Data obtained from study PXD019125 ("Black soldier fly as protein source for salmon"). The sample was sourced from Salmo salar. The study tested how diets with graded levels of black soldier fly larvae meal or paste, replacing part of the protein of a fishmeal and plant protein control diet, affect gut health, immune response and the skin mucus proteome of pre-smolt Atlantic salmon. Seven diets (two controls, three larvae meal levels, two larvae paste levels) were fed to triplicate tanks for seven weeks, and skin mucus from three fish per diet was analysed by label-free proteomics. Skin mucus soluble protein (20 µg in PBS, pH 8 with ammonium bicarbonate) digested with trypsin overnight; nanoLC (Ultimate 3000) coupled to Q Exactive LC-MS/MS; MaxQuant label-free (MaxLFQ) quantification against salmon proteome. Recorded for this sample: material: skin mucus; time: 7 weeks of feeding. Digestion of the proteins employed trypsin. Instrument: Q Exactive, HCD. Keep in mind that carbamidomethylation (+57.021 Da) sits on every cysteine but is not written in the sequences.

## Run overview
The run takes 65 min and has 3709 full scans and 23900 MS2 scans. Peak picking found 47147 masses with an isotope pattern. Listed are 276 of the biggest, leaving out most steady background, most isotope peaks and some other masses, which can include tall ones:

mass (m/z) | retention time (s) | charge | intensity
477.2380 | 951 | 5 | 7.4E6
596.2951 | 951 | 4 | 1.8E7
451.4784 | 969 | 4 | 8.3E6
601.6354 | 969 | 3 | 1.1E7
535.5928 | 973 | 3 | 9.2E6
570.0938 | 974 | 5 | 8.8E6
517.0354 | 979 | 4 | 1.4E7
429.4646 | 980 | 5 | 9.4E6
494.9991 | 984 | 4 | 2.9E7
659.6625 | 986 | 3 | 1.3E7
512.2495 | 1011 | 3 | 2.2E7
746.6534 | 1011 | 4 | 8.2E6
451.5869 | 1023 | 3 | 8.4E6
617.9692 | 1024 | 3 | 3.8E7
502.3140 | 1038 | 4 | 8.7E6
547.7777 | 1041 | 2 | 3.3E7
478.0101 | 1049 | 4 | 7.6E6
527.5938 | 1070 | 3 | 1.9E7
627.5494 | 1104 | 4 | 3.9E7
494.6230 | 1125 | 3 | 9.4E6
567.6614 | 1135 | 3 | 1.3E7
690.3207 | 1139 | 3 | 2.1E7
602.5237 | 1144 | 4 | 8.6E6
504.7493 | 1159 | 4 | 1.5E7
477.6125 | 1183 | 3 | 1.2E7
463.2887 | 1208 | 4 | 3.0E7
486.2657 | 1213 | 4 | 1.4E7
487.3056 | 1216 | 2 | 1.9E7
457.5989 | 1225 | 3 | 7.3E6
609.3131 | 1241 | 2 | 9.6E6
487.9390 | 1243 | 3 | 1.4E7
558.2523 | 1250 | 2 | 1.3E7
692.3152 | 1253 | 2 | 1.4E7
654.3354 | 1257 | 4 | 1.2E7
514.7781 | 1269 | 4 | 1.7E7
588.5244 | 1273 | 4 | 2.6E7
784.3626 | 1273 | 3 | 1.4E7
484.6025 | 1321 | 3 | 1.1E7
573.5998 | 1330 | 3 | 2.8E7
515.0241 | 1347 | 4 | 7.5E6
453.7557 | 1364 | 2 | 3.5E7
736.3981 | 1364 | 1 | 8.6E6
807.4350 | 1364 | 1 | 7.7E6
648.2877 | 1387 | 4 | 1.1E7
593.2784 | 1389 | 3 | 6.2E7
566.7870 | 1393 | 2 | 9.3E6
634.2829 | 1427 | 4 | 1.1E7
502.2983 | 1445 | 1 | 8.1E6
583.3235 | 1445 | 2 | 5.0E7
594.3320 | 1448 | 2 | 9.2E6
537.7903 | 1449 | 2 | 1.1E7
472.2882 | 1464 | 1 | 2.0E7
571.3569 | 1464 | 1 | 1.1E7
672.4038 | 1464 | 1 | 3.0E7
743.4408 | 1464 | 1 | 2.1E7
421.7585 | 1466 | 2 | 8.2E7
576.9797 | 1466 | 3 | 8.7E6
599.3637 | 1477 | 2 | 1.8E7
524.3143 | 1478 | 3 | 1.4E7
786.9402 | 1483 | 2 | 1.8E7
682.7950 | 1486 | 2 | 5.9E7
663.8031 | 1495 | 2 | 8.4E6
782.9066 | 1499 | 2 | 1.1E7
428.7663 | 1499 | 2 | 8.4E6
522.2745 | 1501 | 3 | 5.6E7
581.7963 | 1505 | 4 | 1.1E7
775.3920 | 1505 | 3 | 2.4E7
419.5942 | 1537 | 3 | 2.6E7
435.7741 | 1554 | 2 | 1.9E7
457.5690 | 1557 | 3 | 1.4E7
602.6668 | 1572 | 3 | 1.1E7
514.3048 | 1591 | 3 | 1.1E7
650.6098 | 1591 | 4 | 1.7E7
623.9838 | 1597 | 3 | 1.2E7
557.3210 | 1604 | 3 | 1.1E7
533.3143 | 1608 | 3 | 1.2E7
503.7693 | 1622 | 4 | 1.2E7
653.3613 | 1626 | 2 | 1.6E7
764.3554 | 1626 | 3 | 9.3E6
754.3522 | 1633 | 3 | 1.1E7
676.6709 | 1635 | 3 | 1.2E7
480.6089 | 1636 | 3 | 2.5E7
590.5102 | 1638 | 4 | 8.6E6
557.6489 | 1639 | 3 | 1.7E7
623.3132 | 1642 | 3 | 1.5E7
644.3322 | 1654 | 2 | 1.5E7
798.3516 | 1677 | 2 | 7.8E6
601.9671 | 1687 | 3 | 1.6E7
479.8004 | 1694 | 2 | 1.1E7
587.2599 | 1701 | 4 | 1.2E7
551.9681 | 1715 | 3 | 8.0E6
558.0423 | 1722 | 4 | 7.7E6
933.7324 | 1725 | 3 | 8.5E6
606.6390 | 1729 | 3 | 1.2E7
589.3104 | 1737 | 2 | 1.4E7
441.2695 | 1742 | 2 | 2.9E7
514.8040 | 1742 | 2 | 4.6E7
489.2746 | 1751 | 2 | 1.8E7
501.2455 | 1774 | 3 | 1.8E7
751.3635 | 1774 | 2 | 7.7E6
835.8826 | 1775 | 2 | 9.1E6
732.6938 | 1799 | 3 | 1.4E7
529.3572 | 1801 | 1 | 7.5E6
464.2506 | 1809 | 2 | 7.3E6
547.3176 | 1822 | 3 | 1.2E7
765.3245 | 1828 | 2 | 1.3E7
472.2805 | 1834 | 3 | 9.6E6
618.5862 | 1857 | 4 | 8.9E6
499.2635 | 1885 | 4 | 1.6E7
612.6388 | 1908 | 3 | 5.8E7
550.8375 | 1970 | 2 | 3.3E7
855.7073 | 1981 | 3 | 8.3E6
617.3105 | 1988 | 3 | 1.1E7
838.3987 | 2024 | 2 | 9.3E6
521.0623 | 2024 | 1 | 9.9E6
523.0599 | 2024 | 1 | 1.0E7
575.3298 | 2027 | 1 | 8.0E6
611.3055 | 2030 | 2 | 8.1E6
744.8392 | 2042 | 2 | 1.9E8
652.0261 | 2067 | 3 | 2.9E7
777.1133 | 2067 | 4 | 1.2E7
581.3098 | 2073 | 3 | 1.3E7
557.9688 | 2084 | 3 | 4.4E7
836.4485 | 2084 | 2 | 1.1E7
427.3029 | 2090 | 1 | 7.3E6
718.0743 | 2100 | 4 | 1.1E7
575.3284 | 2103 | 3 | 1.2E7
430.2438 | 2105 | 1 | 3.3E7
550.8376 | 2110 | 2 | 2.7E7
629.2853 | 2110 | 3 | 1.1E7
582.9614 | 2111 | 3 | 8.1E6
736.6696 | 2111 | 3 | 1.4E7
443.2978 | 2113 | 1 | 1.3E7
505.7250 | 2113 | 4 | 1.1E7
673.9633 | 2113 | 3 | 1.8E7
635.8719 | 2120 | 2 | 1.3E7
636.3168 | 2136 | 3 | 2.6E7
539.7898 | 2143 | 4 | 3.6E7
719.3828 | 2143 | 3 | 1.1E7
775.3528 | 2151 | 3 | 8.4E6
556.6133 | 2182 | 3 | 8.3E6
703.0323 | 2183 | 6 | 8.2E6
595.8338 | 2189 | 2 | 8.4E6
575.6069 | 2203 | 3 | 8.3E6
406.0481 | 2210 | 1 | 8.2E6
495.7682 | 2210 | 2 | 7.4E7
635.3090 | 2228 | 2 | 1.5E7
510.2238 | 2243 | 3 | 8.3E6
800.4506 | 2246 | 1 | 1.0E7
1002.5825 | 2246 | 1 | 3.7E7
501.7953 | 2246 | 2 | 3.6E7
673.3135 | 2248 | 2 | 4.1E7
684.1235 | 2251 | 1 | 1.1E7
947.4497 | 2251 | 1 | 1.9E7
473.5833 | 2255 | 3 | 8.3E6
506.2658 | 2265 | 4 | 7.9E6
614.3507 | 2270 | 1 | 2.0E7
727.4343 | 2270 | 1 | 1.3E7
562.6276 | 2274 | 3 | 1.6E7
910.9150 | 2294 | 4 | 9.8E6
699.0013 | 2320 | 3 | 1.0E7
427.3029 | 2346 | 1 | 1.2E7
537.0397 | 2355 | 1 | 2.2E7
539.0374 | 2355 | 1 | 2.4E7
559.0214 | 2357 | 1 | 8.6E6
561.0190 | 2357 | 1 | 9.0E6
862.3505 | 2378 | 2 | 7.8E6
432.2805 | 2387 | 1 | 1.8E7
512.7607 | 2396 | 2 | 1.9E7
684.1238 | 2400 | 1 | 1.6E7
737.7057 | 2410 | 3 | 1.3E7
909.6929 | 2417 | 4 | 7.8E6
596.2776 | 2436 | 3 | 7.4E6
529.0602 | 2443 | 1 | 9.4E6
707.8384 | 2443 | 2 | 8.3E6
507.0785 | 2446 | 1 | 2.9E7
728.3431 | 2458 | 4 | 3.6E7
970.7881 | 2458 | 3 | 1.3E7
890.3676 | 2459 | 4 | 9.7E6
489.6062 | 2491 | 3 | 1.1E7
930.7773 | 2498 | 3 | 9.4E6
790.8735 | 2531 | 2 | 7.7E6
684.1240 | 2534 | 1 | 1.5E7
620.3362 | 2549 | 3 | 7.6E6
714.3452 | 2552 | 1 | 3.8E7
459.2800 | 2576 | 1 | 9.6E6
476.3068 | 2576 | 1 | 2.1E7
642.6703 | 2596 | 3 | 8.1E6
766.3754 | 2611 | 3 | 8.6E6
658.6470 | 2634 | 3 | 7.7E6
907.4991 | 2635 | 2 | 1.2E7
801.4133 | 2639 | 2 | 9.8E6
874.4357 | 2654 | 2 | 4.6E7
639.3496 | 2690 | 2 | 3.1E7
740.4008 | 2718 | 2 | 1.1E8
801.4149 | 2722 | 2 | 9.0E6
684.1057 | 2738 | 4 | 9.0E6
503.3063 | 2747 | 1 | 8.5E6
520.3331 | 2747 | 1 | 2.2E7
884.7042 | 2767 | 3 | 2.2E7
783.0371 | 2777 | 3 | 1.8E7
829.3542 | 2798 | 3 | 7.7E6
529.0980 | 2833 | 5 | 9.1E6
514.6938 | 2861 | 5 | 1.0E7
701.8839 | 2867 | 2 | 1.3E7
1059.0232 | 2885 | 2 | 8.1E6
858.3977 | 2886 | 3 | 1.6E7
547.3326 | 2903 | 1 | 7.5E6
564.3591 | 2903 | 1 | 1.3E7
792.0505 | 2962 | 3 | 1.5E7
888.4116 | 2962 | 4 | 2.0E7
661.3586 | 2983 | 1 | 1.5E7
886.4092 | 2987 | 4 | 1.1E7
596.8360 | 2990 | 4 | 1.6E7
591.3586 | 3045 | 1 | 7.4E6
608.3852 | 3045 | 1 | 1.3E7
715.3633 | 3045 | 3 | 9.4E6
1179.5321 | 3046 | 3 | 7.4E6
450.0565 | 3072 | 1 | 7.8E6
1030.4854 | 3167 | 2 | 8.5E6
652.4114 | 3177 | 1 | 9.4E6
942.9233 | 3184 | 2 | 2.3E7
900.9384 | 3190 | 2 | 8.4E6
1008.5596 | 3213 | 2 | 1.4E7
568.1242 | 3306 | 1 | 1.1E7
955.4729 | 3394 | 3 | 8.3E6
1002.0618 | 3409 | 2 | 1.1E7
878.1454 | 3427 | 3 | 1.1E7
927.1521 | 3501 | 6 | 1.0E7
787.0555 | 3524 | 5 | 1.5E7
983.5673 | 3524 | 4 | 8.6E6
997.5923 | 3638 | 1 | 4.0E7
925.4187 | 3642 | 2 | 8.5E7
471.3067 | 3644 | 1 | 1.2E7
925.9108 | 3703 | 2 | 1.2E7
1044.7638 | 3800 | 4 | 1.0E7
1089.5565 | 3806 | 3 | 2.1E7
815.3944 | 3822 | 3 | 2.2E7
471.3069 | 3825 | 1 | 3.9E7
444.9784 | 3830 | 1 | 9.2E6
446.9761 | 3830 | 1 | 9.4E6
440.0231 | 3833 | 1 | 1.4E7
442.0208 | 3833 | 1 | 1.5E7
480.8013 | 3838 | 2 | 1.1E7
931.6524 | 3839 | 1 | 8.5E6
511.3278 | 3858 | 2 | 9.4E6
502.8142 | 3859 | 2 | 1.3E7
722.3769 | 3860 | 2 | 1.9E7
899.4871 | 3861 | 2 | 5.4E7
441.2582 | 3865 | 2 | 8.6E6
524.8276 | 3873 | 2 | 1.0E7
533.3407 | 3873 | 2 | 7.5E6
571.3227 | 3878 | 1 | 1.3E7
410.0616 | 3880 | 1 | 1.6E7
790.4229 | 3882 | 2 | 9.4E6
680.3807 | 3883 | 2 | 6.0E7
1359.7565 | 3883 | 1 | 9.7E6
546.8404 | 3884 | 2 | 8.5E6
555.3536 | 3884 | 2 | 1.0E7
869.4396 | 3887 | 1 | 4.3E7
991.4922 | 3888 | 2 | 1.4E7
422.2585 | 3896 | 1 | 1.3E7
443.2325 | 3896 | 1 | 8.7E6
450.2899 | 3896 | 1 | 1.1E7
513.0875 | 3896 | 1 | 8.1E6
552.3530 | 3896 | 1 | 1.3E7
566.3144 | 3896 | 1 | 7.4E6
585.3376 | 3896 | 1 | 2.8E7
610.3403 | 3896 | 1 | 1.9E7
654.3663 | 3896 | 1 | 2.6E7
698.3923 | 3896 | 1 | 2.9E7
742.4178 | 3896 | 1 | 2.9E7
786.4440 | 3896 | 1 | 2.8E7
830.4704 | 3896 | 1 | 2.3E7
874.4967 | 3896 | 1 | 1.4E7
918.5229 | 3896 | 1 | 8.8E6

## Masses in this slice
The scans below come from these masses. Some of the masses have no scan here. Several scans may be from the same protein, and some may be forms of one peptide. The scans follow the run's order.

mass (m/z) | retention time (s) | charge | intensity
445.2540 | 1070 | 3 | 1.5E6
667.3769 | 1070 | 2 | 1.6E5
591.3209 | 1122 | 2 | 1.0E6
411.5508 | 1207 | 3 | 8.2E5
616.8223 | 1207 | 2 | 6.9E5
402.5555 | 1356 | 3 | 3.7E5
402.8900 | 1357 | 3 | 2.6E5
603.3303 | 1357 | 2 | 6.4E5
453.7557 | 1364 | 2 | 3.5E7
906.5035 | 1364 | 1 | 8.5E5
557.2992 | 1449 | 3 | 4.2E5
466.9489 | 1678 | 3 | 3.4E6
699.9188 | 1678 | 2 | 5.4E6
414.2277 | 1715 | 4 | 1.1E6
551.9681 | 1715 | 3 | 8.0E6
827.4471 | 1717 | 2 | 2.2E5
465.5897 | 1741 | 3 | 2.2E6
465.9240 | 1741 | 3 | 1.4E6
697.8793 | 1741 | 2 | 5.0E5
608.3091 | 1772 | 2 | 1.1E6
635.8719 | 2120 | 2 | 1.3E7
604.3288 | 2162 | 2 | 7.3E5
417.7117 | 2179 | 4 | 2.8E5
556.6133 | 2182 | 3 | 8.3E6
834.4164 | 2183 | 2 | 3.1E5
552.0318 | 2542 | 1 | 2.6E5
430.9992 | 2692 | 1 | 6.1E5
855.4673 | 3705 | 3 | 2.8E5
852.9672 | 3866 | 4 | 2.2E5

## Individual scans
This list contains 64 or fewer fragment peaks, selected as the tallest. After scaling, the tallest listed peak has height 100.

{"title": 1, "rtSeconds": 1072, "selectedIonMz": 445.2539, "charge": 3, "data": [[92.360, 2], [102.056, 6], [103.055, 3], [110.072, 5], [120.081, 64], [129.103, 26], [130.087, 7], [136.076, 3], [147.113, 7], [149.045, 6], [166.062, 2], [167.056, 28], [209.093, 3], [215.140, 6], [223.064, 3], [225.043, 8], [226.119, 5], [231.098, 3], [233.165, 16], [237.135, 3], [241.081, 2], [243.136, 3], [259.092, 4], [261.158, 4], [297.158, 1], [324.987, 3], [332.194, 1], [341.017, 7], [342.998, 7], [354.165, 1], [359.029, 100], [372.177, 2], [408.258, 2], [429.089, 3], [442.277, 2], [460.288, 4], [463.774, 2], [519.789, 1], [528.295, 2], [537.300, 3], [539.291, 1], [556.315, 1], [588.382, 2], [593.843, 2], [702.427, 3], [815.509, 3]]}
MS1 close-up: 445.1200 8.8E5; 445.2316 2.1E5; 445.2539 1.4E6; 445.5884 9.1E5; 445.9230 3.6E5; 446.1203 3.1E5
Matched peaks:
ion	m/z
immonium F	120.081
y1-H2O	129.103
a2	233.165
y1	147.113
y1-NH3	130.087
immonium E	102.056
y4	460.288
b2	261.158
y9²⁺	537.300
y6	702.427
y7	815.509
y9-H2O²⁺	528.295
y5	588.382
y10²⁺	593.843
y8-H2O²⁺	463.774
int. LEE	372.177
y7²⁺	408.258
y4-H2O	442.277
int. LEE-H2O	354.165
Peptide: FLEELNKANKK
How sure: 99%
Protein: Deoxyribonuclease (LOC106599407, A0ABM3DRJ2)

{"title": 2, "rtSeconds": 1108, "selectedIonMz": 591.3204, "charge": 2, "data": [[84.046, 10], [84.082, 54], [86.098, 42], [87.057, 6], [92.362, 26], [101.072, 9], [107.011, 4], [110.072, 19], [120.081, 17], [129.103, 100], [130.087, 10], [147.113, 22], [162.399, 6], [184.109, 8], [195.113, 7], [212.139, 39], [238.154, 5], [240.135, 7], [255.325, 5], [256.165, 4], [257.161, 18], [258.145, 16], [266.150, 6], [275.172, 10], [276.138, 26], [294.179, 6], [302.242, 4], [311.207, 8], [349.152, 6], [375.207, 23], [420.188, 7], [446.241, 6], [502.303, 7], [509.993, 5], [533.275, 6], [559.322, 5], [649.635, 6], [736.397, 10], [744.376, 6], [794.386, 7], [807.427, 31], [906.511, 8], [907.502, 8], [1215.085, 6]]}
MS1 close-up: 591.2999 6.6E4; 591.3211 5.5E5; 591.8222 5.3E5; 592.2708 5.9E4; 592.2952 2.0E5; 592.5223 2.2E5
Matched peaks:
ion	m/z
y1-H2O	129.103
immonium K-NH3	84.082
immonium L/I	86.098
b2-CH4SO	212.139
y7	807.427
b2	276.138
b3	375.207
y1	147.113
y2-H2O	257.161
immonium F	120.081
y2-NH3	258.145
y2	275.172
y6	736.397
y1-NH3	130.087
immonium Q-NH3	84.046
immonium Q	101.072
y8	906.511
b3-CH4SO	311.207
y4	502.303
int. ASFN	420.188
b7	794.386
b4	446.241
b5	533.275
immonium N	87.057
int. SFN	349.152
precursor-CH4SO²⁺	559.322
Peptide: M[Oxidation]KVASFNIQK
How sure: 99%
Protein: Deoxyribonuclease (LOC106599407, A0ABM3DRJ2)

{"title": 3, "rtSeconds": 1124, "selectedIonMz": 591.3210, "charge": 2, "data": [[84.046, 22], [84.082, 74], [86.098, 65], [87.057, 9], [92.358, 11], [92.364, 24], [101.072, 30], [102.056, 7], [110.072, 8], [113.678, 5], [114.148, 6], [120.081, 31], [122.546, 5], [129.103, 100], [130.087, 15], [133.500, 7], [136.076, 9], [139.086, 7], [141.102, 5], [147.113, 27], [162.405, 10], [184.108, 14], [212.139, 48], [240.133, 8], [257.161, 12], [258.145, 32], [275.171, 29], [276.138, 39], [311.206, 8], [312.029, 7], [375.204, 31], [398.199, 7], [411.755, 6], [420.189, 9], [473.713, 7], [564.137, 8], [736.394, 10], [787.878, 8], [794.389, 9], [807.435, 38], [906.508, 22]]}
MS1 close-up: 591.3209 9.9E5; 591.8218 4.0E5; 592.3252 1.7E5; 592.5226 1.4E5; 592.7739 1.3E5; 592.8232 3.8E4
The same precursor as scan 2 and at about the same time. The peaks in common include that scan's b2, b3, b7, y1, y2, y6, y7 and y8.
Matched peaks:
ion	m/z
y1-H2O	129.103
immonium K-NH3	84.082
immonium L/I	86.098
b2-CH4SO	212.139
b2	276.138
y7	807.435
y2-NH3	258.145
immonium F	120.081
b3	375.204
immonium Q	101.072
y2	275.171
y1	147.113
immonium Q-NH3	84.046
y8	906.508
y1-NH3	130.087
y2-H2O	257.161
y6	736.394
b7	794.389
int. ASFN	420.189
immonium N	87.057
b3-CH4SO	311.206
Peptide: M[Oxidation]KVASFNIQK
How sure: 99%
Protein: Deoxyribonuclease (LOC106599407, A0ABM3DRJ2)

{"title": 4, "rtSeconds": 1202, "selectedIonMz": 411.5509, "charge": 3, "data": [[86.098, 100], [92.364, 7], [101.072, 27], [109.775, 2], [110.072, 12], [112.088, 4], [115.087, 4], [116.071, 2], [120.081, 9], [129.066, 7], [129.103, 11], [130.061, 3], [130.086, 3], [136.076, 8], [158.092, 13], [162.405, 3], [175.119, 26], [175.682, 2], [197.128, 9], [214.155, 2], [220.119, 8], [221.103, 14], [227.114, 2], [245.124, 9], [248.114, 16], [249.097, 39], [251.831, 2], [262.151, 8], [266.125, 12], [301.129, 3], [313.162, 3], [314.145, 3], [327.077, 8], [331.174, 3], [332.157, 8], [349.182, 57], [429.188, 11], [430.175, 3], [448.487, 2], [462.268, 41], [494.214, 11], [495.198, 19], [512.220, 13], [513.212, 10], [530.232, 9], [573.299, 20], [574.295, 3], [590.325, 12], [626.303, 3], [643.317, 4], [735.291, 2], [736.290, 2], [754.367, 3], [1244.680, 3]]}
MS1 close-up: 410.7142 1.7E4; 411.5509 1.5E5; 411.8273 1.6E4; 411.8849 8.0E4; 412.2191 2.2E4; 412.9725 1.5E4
Matched peaks:
ion	m/z
immonium L/I	86.098
y3	349.182
y4	462.268
b2-NH3	249.097
a1	101.072
y1	175.119
y5-NH3	573.299
b2-H2O	248.114
b4-H2O	512.220
y1-NH3	158.092
y5	590.325
b2	266.125
immonium H	110.072
b3	429.188
b4-NH3	513.212
b4	530.232
y2-NH3	245.124
immonium Y	136.076
y2	262.151
y3-NH3	332.157
b5	643.317
immonium R-NH3	112.088
y3-H2O	331.174
b5-H2O²⁺	313.162
int. HY	301.129
Peptide: QHYTLQISSR
How sure: 99%
Protein: Deoxyribonuclease (LOC106599407, A0ABM3DRJ2)

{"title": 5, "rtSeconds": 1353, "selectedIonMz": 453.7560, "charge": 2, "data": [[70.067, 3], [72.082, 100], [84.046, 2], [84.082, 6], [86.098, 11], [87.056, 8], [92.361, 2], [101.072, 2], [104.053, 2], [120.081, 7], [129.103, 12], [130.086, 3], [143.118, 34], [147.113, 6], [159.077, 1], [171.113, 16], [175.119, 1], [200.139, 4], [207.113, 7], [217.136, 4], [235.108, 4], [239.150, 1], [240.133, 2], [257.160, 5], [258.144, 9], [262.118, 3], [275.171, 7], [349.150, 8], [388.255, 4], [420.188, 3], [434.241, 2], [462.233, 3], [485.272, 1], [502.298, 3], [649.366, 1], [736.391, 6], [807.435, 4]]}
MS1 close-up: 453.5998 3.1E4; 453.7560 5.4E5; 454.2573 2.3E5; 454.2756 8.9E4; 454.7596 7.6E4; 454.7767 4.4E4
Against scan 2, the neutral mass is about 275.13 Da lighter. Recurring here: scan 2's y1, y2, y4, y6 and y7. Shifted by that mass: that scan's b4 to 171.113 (b2 here), b5 to 258.144 (b3 here).
Matched peaks:
ion	m/z
immonium V	72.082
a2	143.118
b2	171.113
y1-H2O	129.103
immonium L/I	86.098
b3	258.144
immonium N	87.056
int. SFN	349.150
immonium F	120.081
y2	275.171
int. SF-CO	207.113
immonium K-NH3	84.082
y6	736.391
y1	147.113
y2-H2O	257.160
y7	807.435
y3	388.255
int. SF	235.108
y4	502.298
int. SFNI	462.233
int. ASFN	420.188
y1-NH3	130.086
int. FN	262.118
immonium Q-NH3	84.046
b3-H2O	240.133
immonium Q	101.072
y4-NH3	485.272
y5	649.366
int. AS	159.077
Peptide: VASFNIQK
How sure: 99%
Protein: Deoxyribonuclease (LOC106599407, A0ABM3DRJ2)

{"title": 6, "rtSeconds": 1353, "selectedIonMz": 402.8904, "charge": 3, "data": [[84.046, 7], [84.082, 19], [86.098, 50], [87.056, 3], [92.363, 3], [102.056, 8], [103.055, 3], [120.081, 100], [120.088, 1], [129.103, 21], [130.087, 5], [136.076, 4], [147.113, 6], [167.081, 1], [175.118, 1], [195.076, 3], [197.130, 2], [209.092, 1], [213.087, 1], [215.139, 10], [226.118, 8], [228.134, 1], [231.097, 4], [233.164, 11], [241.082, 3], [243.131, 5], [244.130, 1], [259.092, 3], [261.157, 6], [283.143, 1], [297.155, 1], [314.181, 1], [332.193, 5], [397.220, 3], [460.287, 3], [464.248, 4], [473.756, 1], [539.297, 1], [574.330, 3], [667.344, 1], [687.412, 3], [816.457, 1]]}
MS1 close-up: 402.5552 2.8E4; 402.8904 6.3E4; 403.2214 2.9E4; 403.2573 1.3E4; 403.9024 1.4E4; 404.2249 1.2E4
Matched peaks:
ion	m/z
immonium F	120.081
immonium L/I	86.098
y1-H2O	129.103
immonium K-NH3	84.082
a2	233.164
int. LE-CO	215.139
immonium E	102.056
immonium E-H2O	84.046
b2	261.157
y1	147.113
int. LE	243.131
y1-NH3	130.087
y3	332.193
int. EE-CO	231.097
b8-H2O²⁺	464.248
y6	687.412
int. EE-H2O	241.082
int. EE	259.092
immonium N	87.056
y5	574.330
y4	460.287
y7	816.457
int. LN	228.134
y3-H2O	314.181
y2-NH3	244.130
Peptide: FLEELNKANK via the M+1 peak
How sure: 98%
Protein: Deoxyribonuclease (LOC106599407, A0ABM3DRJ2)

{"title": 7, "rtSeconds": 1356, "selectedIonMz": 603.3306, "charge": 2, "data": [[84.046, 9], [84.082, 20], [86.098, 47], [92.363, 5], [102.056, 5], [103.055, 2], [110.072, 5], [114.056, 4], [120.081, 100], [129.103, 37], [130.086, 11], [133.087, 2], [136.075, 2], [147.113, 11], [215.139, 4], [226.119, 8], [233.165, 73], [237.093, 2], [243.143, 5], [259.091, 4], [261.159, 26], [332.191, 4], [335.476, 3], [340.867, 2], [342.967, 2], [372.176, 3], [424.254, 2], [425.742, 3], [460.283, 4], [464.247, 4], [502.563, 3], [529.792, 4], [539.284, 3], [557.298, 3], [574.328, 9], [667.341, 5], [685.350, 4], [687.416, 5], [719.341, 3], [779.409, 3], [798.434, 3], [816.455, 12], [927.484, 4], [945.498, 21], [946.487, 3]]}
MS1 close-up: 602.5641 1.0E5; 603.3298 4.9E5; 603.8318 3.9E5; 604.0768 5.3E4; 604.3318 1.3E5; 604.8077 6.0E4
Relative to scan 1, this peptide measures about 128.09 Da lighter. Recurring here: scan 1's b2 and y1. Shifted by that mass, divided by the ion's charge: scan 1's y4 to 332.191 (y3 here), y5 to 460.283 (y4 here), y6 to 574.328 (y5 here), y7 to 687.416 (y6 here), y10²⁺ to 529.792 (y9²⁺ here).
Matched peaks:
ion	m/z
immonium F	120.081
a2	233.165
immonium L/I	86.098
y1-H2O	129.103
b2	261.159
b8	945.498
y7	816.455
y1-NH3	130.086
y1	147.113
y5	574.328
immonium E-H2O	84.046
y2-H2O	243.143
immonium E	102.056
y6	687.416
b8-H2O²⁺	464.247
int. EE	259.091
y4	460.283
y3	332.191
b8-H2O	927.484
y9²⁺	529.792
y5-NH3	557.298
int. LEE	372.176
y7-H2O	798.434
Peptide: FLEELNKANK
How sure: 99%
Protein: Deoxyribonuclease (LOC106599407, A0ABM3DRJ2)

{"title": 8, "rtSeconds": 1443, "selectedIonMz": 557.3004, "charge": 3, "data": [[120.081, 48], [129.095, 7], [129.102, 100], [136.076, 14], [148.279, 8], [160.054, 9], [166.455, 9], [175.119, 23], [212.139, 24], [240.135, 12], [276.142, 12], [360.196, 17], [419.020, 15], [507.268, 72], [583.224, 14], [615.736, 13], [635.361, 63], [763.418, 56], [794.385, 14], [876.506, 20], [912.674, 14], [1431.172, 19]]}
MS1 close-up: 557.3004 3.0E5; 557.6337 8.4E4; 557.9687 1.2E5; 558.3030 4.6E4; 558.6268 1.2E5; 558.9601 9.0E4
Relative to scan 3, the neutral mass is about 488.25 Da heavier. Recurring here: scan 3's b2 and b7. Moved by the same mass: that scan's y1 to 635.361 (y5 here), y2 to 763.418 (y6 here).
Matched peaks:
ion	m/z
y4	507.268
y5	635.361
y6	763.418
immonium F	120.081
b2-CH4SO	212.139
y1	175.119
y7	876.506
y3	360.196
b7	794.385
b2	276.142
Peptide: M[Oxidation]KVASFNIQKFGQR
How sure: 98%
Protein: Deoxyribonuclease (LOC106599407, A0ABM3DRJ2)

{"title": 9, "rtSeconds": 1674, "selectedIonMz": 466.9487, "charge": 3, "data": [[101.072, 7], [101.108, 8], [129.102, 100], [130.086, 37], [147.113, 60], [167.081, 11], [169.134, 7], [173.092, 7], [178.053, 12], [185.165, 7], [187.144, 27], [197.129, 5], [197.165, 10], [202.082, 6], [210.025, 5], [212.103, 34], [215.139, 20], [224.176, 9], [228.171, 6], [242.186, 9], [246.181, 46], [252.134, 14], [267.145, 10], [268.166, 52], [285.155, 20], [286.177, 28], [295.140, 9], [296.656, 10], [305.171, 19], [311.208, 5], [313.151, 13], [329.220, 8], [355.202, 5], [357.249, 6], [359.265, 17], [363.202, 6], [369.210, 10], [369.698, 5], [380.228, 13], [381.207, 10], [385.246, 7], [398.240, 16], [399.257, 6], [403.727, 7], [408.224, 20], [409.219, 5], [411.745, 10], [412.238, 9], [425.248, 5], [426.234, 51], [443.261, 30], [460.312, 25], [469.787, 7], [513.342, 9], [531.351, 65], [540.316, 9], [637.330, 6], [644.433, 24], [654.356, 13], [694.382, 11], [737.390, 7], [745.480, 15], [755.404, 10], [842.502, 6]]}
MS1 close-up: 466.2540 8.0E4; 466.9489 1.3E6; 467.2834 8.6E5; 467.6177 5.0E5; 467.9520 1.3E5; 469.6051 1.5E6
Matched peaks:
ion	m/z
y1-H2O	129.102
y5	531.351
y1	147.113
int. TLA-H2O	268.166
b4-NH3	426.234
y2	246.181
y1-NH3	130.086
int. NP	212.103
b4	443.261
int. TLA	286.177
int. TL-CO	187.144
y4	460.312
y6	644.433
int. TL	215.139
y3	359.265
y7	745.480
b6	654.356
int. PNT	313.151
b7	755.404
b2-H2O	224.176
int. PNT-H2O	295.140
b5	540.316
b2	242.186
y5-H2O	513.342
a1	101.108
b3	329.220
int. AT	173.092
int. ATLV	385.246
y9-H2O²⁺	469.787
b7-H2O	737.390
y8-NH3	842.502
int. SN	202.082
int. LATL	399.257
b6-NH3	637.330
y2-H2O	228.171
b4-H2O	425.248
b3-H2O	311.208
int. TL-H2O	197.129
Peptide: KLSNPNTLATLVK
How sure: 99%
Protein: Deoxyribonuclease (LOC106599407, A0ABM3DRJ2)

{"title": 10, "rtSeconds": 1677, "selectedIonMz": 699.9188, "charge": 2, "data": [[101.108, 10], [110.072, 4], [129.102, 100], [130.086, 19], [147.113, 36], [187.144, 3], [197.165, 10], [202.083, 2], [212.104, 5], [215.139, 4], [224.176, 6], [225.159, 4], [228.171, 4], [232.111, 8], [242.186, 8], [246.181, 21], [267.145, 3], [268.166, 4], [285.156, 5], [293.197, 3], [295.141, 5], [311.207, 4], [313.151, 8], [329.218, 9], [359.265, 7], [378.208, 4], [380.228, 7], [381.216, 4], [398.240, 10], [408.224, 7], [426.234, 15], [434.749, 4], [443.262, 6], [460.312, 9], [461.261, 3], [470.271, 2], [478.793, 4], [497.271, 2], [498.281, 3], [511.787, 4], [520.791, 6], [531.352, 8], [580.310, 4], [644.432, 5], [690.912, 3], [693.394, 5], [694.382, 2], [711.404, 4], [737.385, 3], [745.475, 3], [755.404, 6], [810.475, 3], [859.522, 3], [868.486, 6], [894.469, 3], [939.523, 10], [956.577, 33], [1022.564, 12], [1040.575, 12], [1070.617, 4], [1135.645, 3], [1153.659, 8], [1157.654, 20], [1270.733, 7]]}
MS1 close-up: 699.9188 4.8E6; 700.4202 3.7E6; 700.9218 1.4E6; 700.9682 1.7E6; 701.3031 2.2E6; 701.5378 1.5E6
Same neutral mass as scan 9, at another charge and at about the same time. The peaks in common include that scan's b7, y1, y2, y3, y4, y5, y6 and y7.
Matched peaks:
ion	m/z
y1-H2O	129.102
y1	147.113
y9	956.577
y2	246.181
y11	1157.654
y1-NH3	130.086
b4-NH3	426.234
b10	1040.575
b10-H2O	1022.564
a1	101.108
b9	939.523
y4	460.312
b3	329.218
y5	531.352
b11	1153.659
b2	242.186
int. PNT	313.151
y12	1270.733
y3	359.265
b2-H2O	224.176
b7	755.404
b10²⁺	520.791
b4	443.262
b8	868.486
int. PNT-H2O	295.141
int. NP	212.104
y6	644.432
y10	1070.617
b8²⁺	434.749
b2-NH3	225.159
b10-H2O²⁺	511.787
int. TL	215.139
b7²⁺	378.208
y2-H2O	228.171
y9²⁺	478.793
b3-H2O	311.207
y8	859.522
b11-H2O	1135.645
int. TL-CO	187.144
y7	745.475
b7-H2O	737.385
precursor-H2O²⁺	690.912
b9-H2O²⁺	461.261
b9²⁺	470.271
int. PNTLA	497.271
int. SN	202.083
Peptide: KLSNPNTLATLVK
How sure: 99%
Protein: Deoxyribonuclease (LOC106599407, A0ABM3DRJ2)

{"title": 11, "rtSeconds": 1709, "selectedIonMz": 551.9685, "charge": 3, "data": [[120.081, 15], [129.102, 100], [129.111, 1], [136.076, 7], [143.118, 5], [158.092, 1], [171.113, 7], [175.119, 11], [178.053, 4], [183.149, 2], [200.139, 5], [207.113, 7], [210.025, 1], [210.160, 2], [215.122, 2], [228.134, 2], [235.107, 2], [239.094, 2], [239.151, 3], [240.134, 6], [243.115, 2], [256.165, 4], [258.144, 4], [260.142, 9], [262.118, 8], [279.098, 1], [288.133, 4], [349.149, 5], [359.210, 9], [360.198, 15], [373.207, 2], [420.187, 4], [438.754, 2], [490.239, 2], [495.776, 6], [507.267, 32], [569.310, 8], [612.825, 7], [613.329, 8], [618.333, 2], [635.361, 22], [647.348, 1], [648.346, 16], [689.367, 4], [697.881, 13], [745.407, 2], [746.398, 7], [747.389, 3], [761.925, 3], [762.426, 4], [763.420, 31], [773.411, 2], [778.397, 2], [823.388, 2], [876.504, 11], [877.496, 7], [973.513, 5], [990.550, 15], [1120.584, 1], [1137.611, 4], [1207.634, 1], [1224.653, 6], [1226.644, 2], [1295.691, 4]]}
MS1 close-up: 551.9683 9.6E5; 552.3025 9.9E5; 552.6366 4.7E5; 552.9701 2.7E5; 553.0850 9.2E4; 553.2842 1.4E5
Compared with scan 8, the neutral mass is about 16.00 Da lighter. Shared peaks include scan 8's y1, y3, y4, y5, y6 and y7. Moved by the same mass: scan 8's b2 to 260.142, b7 to 778.397.
Matched peaks:
ion	m/z
y4	507.267
y6	763.420
y5	635.361
y11²⁺	648.346
y3	360.198
y8	990.550
immonium F	120.081
y12²⁺	697.881
y7	876.504
y1	175.119
b2	260.142
b3	359.210
int. FN	262.118
y9²⁺	569.310
y10²⁺ iso1	613.329
b4-NH3²⁺	207.113
int. VA	171.113
y6-NH3	746.398
y10²⁺	612.825
int. VAS-H2O	240.134
y10	1224.653
y8²⁺	495.776
int. VA-CO	143.118
int. SFN	349.149
y8-NH3	973.513
int. NI-CO	200.139
y9	1137.611
int. VAS	258.144
y13²⁺ iso1	762.426
int. ASFN	420.187
y12-NH3²⁺	689.367
y11	1295.691
y13²⁺	761.925
int. SF	235.107
y4-NH3	490.239
y7²⁺	438.754
b7	778.397
int. NI	228.134
b2-NH3	243.115
y5-NH3	618.333
y10-NH3	1207.634
y9-NH3	1120.584
y1-NH3	158.092
Peptide: MKVASFNIQKFGQR
How sure: 99%
Protein: Deoxyribonuclease (LOC106599407, A0ABM3DRJ2)

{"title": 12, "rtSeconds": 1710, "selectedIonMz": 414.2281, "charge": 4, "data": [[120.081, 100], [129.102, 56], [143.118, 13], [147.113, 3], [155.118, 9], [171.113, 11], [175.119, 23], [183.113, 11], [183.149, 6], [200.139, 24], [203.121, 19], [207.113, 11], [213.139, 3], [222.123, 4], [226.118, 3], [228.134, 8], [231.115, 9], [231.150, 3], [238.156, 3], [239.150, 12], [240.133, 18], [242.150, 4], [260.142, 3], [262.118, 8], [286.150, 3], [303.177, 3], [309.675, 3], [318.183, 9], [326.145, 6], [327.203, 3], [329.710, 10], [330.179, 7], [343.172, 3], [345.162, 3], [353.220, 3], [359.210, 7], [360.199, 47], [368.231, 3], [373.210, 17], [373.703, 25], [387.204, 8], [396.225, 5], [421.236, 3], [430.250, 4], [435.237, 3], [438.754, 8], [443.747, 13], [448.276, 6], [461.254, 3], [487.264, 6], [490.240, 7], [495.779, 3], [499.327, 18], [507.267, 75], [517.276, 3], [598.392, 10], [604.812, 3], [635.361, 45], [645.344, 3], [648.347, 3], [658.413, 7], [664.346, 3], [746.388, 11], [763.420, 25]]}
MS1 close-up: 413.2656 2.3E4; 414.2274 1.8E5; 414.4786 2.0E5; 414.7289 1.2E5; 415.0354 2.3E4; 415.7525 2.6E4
The same neutral mass as scan 11, in a different charge state and at about the same time. Shared peaks include scan 11's y1, y3, y4, y5, y6, y7²⁺, y8²⁺ and y11²⁺.
Matched peaks:
ion	m/z
immonium F	120.081
y4	507.267
y3	360.199
y5	635.361
y6	763.420
y6-NH3²⁺	373.703
int. NI-CO	200.139
y1	175.119
int. VA-CO	143.118
int. VA	171.113
y6-NH3	746.388
b4-NH3²⁺	207.113
y5²⁺	318.183
int. NI	228.134
y7²⁺	438.754
int. FN	262.118
b3	359.210
y4-NH3	490.240
y8-NH3²⁺	487.264
b4	430.250
int. IQ	242.150
y8²⁺	495.779
y11²⁺	648.347
b2	260.142
y2	303.177
b5	517.276
y2-NH3	286.150
y5-NH3²⁺	309.675
y3-NH3	343.172
b6	664.346
Peptide: MKVASFNIQKFGQR
How sure: 99%
Protein: Deoxyribonuclease (LOC106599407, A0ABM3DRJ2)

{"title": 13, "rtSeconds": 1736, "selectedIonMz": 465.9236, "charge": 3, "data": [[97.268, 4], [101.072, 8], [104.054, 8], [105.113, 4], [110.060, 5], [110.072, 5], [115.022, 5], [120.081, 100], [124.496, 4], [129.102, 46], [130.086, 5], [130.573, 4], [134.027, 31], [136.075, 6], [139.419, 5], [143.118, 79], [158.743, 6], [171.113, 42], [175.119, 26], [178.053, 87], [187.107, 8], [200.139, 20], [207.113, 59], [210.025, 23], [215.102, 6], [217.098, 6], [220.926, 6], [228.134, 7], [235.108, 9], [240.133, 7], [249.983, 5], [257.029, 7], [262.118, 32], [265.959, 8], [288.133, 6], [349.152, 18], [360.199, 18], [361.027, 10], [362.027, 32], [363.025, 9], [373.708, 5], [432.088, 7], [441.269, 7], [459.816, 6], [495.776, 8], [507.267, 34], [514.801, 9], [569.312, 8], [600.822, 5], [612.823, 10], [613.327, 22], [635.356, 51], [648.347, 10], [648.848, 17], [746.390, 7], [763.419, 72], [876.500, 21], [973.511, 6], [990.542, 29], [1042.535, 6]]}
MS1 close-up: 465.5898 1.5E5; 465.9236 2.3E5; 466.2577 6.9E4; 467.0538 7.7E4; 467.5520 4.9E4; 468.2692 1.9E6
Matched peaks:
ion	m/z
immonium F	120.081
a2	143.118
y6	763.419
int. SF-CO	207.113
y5	635.356
b2	171.113
y4	507.267
int. FN	262.118
y8	990.542
y1	175.119
y10²⁺ iso1	613.327
y7	876.500
int. NI-CO	200.139
int. SFN	349.152
y3	360.199
y11²⁺ iso1	648.848
y10²⁺	612.823
y11²⁺	648.347
int. SF	235.108
immonium Q	101.072
y9²⁺	569.312
y8²⁺	495.776
int. NI	228.134
b3-H2O	240.133
y6-NH3	746.390
y8-NH3	973.511
int. SF-H2O	217.098
Peptide: VASFNIQKFGQR via the M+1 peak
How sure: 99%
Protein: Deoxyribonuclease (LOC106599407, A0ABM3DRJ2)

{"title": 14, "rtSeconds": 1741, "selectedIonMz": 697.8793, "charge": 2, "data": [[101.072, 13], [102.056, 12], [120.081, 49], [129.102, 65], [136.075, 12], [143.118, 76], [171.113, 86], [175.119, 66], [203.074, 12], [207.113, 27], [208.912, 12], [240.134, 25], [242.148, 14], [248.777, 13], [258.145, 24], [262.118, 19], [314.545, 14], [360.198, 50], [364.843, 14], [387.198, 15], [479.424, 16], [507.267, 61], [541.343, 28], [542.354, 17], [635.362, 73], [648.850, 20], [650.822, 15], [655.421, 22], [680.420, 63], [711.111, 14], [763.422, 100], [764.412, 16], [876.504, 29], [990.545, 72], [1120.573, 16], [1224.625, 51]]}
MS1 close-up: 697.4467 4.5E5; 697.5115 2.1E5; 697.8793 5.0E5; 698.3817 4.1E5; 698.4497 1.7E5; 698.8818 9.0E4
Relative to scan 12, the neutral mass is about 259.14 Da lighter. The peaks in common include scan 12's y1, y3, y4, y5 and y6. Moved by the same mass: scan 12's b4 to 171.113 (b2 here).
Matched peaks:
ion	m/z
y6	763.422
b2	171.113
a2	143.118
y5	635.362
y8	990.545
y1	175.119
y4	507.267
y3	360.198
immonium F	120.081
y7	876.504
b3-H2O	240.134
b3	258.145
int. FN	262.118
b4-H2O	387.198
int. IQ	242.148
immonium Q	101.072
Peptide: VASFNIQKFGQR
How sure: 99%
Protein: Deoxyribonuclease (LOC106599407, A0ABM3DRJ2)

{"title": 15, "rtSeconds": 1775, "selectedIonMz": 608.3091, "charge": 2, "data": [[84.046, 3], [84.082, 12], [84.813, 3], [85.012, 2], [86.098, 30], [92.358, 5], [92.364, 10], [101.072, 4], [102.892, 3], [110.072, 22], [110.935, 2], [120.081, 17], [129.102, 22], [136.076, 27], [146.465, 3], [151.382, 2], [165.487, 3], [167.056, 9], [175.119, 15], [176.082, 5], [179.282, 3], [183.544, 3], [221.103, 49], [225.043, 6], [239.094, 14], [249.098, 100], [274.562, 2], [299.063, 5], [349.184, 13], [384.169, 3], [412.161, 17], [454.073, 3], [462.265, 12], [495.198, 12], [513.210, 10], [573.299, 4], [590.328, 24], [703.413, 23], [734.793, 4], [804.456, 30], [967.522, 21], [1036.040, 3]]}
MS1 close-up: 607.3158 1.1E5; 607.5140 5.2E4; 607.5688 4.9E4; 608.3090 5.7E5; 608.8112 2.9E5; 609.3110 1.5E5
Relative to scan 4, the neutral mass is about 17.03 Da lighter. Recurring here: scan 4's y1, y3, y4 and y5. Shifted by that mass: that scan's b2 to 249.098, b3 to 412.161, b4 to 513.210.
Matched peaks:
ion	m/z
b2	249.098
a2	221.103
immonium L/I	86.098
y7	804.456
immonium Y	136.076
y5	590.328
y6	703.413
immonium H	110.072
y8	967.522
b3	412.161
y1	175.119
y3	349.184
b4-H2O	495.198
y4	462.265
b4	513.210
y5-NH3	573.299
immonium Q	101.072
a1	84.046
a3	384.169
Peptide: [Gln->pyro-Glu]-QHYTLQISSR
How sure: 99%
Protein: Deoxyribonuclease (LOC106599407, A0ABM3DRJ2)

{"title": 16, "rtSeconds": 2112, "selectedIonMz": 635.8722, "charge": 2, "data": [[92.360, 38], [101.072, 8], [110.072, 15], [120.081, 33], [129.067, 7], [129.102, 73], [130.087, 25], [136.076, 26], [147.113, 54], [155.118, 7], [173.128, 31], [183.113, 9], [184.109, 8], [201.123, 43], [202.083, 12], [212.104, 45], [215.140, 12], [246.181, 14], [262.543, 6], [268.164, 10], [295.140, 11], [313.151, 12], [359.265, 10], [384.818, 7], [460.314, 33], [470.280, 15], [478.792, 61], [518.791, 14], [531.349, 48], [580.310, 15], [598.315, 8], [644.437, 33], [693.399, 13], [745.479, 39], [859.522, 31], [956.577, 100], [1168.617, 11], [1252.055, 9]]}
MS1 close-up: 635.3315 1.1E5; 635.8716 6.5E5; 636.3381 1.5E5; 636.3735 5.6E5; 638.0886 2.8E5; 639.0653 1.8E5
Against scan 10, the neutral mass is about 128.09 Da lighter. Recurring here: that scan's y3, y4, y5, y6, y7, y8, y9 and y9²⁺. Moved by the same mass: scan 10's b3 to 201.123 (b2 here).
Matched peaks:
ion	m/z
y9	956.577
y1-H2O	129.102
y9²⁺	478.792
y1	147.113
y5	531.349
int. NP	212.104
b2	201.123
y7	745.479
y6	644.437
y4	460.314
y8	859.522
a2	173.128
y1-NH3	130.087
y9-NH3²⁺	470.280
y2	246.181
int. PNT	313.151
int. SN	202.083
int. TL	215.140
int. PNT-H2O	295.140
y3	359.265
b2-H2O	183.113
int. NP-CO	184.109
Peptide: LSNPNTLATLVK
How sure: 99%
Protein: Deoxyribonuclease (LOC106599407, A0ABM3DRJ2)

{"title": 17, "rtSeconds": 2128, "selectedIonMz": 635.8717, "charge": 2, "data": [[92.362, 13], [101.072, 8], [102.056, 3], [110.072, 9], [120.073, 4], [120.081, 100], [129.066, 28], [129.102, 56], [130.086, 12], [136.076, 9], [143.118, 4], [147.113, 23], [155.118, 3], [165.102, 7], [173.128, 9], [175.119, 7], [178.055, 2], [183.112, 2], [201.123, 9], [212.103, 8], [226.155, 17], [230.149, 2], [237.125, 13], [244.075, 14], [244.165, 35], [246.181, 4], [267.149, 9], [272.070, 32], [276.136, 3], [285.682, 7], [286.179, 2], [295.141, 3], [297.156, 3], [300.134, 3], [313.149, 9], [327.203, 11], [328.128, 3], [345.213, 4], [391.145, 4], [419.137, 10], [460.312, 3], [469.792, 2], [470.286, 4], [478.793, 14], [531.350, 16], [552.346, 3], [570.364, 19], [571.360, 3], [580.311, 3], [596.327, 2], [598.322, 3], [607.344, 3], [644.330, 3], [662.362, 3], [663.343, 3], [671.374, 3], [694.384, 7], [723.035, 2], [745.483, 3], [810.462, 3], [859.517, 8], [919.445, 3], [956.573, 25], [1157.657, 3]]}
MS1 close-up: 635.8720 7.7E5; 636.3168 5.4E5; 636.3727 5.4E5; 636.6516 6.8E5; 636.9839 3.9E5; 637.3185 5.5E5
Same precursor as scan 16 and at about the same time. Recurring here: that scan's y1, y2, y4, y5, y7, y8, y9 and y9²⁺.
Matched peaks:
ion	m/z
y1-H2O	129.102
y9	956.573
y1	147.113
y5	531.350
y9²⁺	478.793
y1-NH3	130.086
b2	201.123
a2	173.128
int. PNT	313.149
y8	859.517
y2	246.181
y4	460.312
y7	745.483
y11	1157.657
b3-H2O	297.156
int. PNT-H2O	295.141
int. PNTLAT	598.322
int. TLA	286.179
b2-H2O	183.112
Peptide: LSNPNTLATLVK
How sure: 99%
Protein: Deoxyribonuclease (LOC106599407, A0ABM3DRJ2)

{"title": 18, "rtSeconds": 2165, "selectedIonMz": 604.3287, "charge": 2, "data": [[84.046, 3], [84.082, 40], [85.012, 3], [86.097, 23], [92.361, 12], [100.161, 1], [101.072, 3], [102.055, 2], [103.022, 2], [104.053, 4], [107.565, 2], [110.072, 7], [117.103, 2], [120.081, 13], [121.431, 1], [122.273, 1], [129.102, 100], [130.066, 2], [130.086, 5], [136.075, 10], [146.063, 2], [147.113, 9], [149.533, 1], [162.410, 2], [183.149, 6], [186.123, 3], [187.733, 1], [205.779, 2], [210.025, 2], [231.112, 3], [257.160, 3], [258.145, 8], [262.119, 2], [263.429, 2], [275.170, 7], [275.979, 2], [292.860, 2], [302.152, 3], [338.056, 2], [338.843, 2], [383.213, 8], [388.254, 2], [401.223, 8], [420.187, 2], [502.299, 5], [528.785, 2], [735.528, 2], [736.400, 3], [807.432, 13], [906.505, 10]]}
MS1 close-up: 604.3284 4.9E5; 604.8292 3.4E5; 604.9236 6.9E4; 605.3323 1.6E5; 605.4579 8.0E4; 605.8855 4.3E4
Relative to scan 3, this peptide measures about 26.02 Da heavier. Recurring here: scan 3's y1, y2, y6, y7 and y8. Shifted by that mass: that scan's b2 to 302.152, b3 to 401.223.
Matched peaks:
ion	m/z
y1-H2O	129.102
immonium K-NH3	84.082
immonium L/I	86.097
y7	807.432
immonium F	120.081
y8	906.505
y1	147.113
b3-H2O	383.213
b3	401.223
y2-NH3	258.145
y2	275.170
y1-NH3	130.086
y4	502.299
immonium M	104.053
immonium Q-NH3	84.046
y6	736.400
immonium Q	101.072
b2	302.152
y2-H2O	257.160
y3	388.254
int. ASFN	420.187
a1	146.063
Peptide: [Acetyl]-MKVASFNIQK
How sure: 99%
Protein: Deoxyribonuclease (LOC106599407, A0ABM3DRJ2)

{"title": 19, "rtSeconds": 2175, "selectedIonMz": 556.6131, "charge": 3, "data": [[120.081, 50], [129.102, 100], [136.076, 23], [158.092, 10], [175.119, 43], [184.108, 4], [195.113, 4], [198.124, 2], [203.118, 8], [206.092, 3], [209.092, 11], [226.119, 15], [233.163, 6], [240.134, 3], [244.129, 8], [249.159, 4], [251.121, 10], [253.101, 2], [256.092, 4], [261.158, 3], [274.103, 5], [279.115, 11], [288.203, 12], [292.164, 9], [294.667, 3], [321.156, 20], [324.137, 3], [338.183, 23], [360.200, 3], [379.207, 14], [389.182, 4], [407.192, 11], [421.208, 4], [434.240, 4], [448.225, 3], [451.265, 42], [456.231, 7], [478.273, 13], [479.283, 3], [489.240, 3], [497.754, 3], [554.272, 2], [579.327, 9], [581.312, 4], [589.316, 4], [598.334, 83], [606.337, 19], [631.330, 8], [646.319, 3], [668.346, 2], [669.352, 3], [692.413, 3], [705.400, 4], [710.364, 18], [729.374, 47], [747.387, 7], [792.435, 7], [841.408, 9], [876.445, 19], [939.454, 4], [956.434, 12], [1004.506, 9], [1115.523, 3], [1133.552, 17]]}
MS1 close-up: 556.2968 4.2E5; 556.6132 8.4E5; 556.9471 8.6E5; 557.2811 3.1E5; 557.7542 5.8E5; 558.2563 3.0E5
Matched peaks:
ion	m/z
y4	598.334
immonium F	120.081
y5	729.374
y1	175.119
y3	451.265
y2	338.183
immonium Y	136.076
y2-NH3	321.156
y6	876.445
y8	1133.552
b2-H2O	226.119
int. FM	279.115
b3	407.192
y1-NH3	158.092
int. FM-CO	251.121
y7	1004.506
int. KY	292.164
b2	244.129
y9²⁺	631.330
int. FL-CO	233.163
b7	939.454
int. YKE	421.208
b3-H2O	389.182
y3-NH3	434.240
y4-NH3	581.312
y8-H2O	1115.523
b5-H2O	646.319
int. FL	261.158
Peptide: DKYKEQFMFLYR
How sure: 98%
Protein: Deoxyribonuclease (LOC106599407, A0ABM3DRJ2)

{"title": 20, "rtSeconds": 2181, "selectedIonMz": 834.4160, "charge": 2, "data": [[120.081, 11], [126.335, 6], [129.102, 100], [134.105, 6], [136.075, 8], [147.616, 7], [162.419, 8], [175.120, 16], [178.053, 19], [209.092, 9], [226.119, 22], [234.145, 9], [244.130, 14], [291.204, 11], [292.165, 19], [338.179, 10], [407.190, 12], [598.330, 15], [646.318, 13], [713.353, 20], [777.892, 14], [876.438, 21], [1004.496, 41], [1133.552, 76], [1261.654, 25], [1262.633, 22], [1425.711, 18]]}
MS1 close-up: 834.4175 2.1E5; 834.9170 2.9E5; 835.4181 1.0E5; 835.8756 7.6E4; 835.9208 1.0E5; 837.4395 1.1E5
Same neutral mass as scan 19, at another charge and at about the same time. Shared peaks include that scan's b2, b3, y1, y2, y4, y6, y7 and y8.
Matched peaks:
ion	m/z
y8	1133.552
y7	1004.496
y9	1261.654
b2-H2O	226.119
y6	876.438
int. KY	292.165
y1	175.120
y4	598.330
b2	244.130
b5-H2O	646.318
b3	407.190
immonium F	120.081
y2	338.179
immonium Y	136.075
Peptide: DKYKEQFMFLYR
How sure: 99%
Protein: Deoxyribonuclease (LOC106599407, A0ABM3DRJ2)

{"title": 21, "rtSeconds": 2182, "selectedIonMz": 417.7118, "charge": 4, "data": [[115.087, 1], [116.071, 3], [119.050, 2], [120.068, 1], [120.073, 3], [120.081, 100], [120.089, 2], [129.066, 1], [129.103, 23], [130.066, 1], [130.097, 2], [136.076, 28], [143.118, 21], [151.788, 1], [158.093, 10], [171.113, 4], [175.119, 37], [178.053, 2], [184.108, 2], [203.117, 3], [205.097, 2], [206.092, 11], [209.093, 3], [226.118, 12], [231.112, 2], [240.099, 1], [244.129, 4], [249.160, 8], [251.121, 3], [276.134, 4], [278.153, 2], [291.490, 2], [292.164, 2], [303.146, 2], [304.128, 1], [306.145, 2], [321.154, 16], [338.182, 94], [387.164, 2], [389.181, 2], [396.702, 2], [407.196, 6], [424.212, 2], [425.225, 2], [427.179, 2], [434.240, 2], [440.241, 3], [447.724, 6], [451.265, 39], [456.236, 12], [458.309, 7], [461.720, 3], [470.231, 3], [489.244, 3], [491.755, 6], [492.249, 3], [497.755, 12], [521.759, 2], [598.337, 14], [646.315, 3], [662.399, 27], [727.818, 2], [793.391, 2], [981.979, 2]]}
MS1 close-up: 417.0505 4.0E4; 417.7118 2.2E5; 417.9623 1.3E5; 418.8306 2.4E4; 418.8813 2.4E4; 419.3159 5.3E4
The same neutral mass as scan 19, in a different charge state and at about the same time. Recurring here: scan 19's b2, b3, y1, y2, y3 and y4.
Matched peaks:
ion	m/z
immonium F	120.081
y2	338.182
y3	451.265
y1	175.119
immonium Y	136.076
y2-NH3	321.154
y4	598.337
b2-H2O	226.118
y1-NH3	158.093
b3	407.196
b2	244.129
int. QF	276.134
b7-NH3²⁺	461.720
b5-H2O	646.315
b7²⁺	470.231
int. KY	292.164
y3-NH3	434.240
b6²⁺	396.702
b3-H2O	389.181
Peptide: DKYKEQFMFLYR
How sure: 99%
Protein: Deoxyribonuclease (LOC106599407, A0ABM3DRJ2)

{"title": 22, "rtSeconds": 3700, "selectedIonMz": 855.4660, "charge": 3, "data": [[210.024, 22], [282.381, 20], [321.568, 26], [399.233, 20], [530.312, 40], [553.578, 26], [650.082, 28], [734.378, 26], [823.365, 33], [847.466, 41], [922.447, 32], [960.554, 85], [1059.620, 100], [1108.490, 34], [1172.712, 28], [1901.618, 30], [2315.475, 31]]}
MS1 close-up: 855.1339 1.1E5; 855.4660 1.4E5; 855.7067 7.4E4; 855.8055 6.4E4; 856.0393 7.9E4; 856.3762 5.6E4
Matched peaks:
ion	m/z
b9	1059.620
b8	960.554
b7	847.466
b9²⁺	530.312
b10	1172.712
b6	734.378
Peptide: IVSRYDIIVILEVVDESGTSVEK via the M+1 peak
How sure: 60%
Alternative assignments: none of these - 40%
Protein: a variant or close relative of Deoxyribonuclease (LOC106599407, A0ABM3DRJ2), if the peptide is right

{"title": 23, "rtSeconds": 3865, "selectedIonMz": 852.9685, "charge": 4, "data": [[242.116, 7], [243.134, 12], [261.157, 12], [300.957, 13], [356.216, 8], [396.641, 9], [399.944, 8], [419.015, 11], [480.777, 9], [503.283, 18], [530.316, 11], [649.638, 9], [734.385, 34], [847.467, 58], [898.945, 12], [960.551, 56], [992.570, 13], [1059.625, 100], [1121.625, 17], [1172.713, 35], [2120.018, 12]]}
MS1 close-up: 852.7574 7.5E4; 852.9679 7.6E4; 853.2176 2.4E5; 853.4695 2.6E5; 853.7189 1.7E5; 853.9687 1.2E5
Matched peaks:
ion	m/z
b9	1059.625
b7	847.467
b8	960.551
b10	1172.713
b6	734.385
y4	503.283
y9	1121.625
y8	992.570
y16²⁺	898.945
int. LE	243.134
y2	261.157
b9²⁺	530.316
b8²⁺	480.777
int. ILE	356.216
Peptide: IVSRYDIIVILEVVDESGTSVETFLKELNK
How sure: 90%
Protein: a variant or close relative of Deoxyribonuclease (LOC106599407, A0ABM3DRJ2)

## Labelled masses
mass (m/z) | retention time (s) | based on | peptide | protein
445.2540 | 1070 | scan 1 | FLEELNKANKK | Deoxyribonuclease (A0ABM3DRJ2)
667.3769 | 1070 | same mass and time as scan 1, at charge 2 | FLEELNKANKK | Deoxyribonuclease (A0ABM3DRJ2)
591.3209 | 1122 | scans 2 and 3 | M[Oxidation]KVASFNIQK | Deoxyribonuclease (A0ABM3DRJ2)
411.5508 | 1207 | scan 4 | QHYTLQISSR | Deoxyribonuclease (A0ABM3DRJ2)
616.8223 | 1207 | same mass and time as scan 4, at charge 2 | QHYTLQISSR | Deoxyribonuclease (A0ABM3DRJ2)
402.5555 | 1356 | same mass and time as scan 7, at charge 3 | FLEELNKANK | Deoxyribonuclease (A0ABM3DRJ2)
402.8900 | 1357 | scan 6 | FLEELNKANK via the M+1 peak | Deoxyribonuclease (A0ABM3DRJ2)
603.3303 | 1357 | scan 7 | FLEELNKANK | Deoxyribonuclease (A0ABM3DRJ2)
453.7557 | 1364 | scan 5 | VASFNIQK | Deoxyribonuclease (A0ABM3DRJ2)
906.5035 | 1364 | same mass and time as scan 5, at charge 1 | VASFNIQK | Deoxyribonuclease (A0ABM3DRJ2)
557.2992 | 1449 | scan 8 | M[Oxidation]KVASFNIQKFGQR | Deoxyribonuclease (A0ABM3DRJ2)
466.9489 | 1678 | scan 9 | KLSNPNTLATLVK | Deoxyribonuclease (A0ABM3DRJ2)
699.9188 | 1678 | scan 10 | KLSNPNTLATLVK | Deoxyribonuclease (A0ABM3DRJ2)
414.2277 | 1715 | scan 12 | MKVASFNIQKFGQR | Deoxyribonuclease (A0ABM3DRJ2)
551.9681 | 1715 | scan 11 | MKVASFNIQKFGQR | Deoxyribonuclease (A0ABM3DRJ2)
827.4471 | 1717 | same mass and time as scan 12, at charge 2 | MKVASFNIQKFGQR | Deoxyribonuclease (A0ABM3DRJ2)
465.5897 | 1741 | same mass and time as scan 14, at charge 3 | VASFNIQKFGQR | Deoxyribonuclease (A0ABM3DRJ2)
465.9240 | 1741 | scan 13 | VASFNIQKFGQR via the M+1 peak | Deoxyribonuclease (A0ABM3DRJ2)
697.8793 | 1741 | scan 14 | VASFNIQKFGQR | Deoxyribonuclease (A0ABM3DRJ2)
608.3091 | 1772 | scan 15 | [Gln->pyro-Glu]-QHYTLQISSR | Deoxyribonuclease (A0ABM3DRJ2)
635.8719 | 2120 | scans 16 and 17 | LSNPNTLATLVK | Deoxyribonuclease (A0ABM3DRJ2)
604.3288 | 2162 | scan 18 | [Acetyl]-MKVASFNIQK | Deoxyribonuclease (A0ABM3DRJ2)
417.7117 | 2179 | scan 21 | DKYKEQFMFLYR | Deoxyribonuclease (A0ABM3DRJ2)
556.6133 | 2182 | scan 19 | DKYKEQFMFLYR | Deoxyribonuclease (A0ABM3DRJ2)
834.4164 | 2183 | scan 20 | DKYKEQFMFLYR | Deoxyribonuclease (A0ABM3DRJ2)
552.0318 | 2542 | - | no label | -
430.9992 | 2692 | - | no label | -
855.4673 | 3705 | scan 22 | IVSRYDIIVILEVVDESGTSVEK via the M+1 peak (uncertain) | a variant or close relative of Deoxyribonuclease (A0ABM3DRJ2), if the peptide is right
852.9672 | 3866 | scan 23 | IVSRYDIIVILEVVDESGTSVETFLKELNK | a variant or close relative of Deoxyribonuclease (A0ABM3DRJ2)

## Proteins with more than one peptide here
- Scans 1, 2, 3, 4, 5, 6, 7, 8, 9, 10, 11, 12, 13, 14, 15, 16, 17, 18, 19, 20, 21 and 23: 11 peptides of Deoxyribonuclease (LOC106599407, A0ABM3DRJ2) or of its close relatives. Scan 22 may belong here too.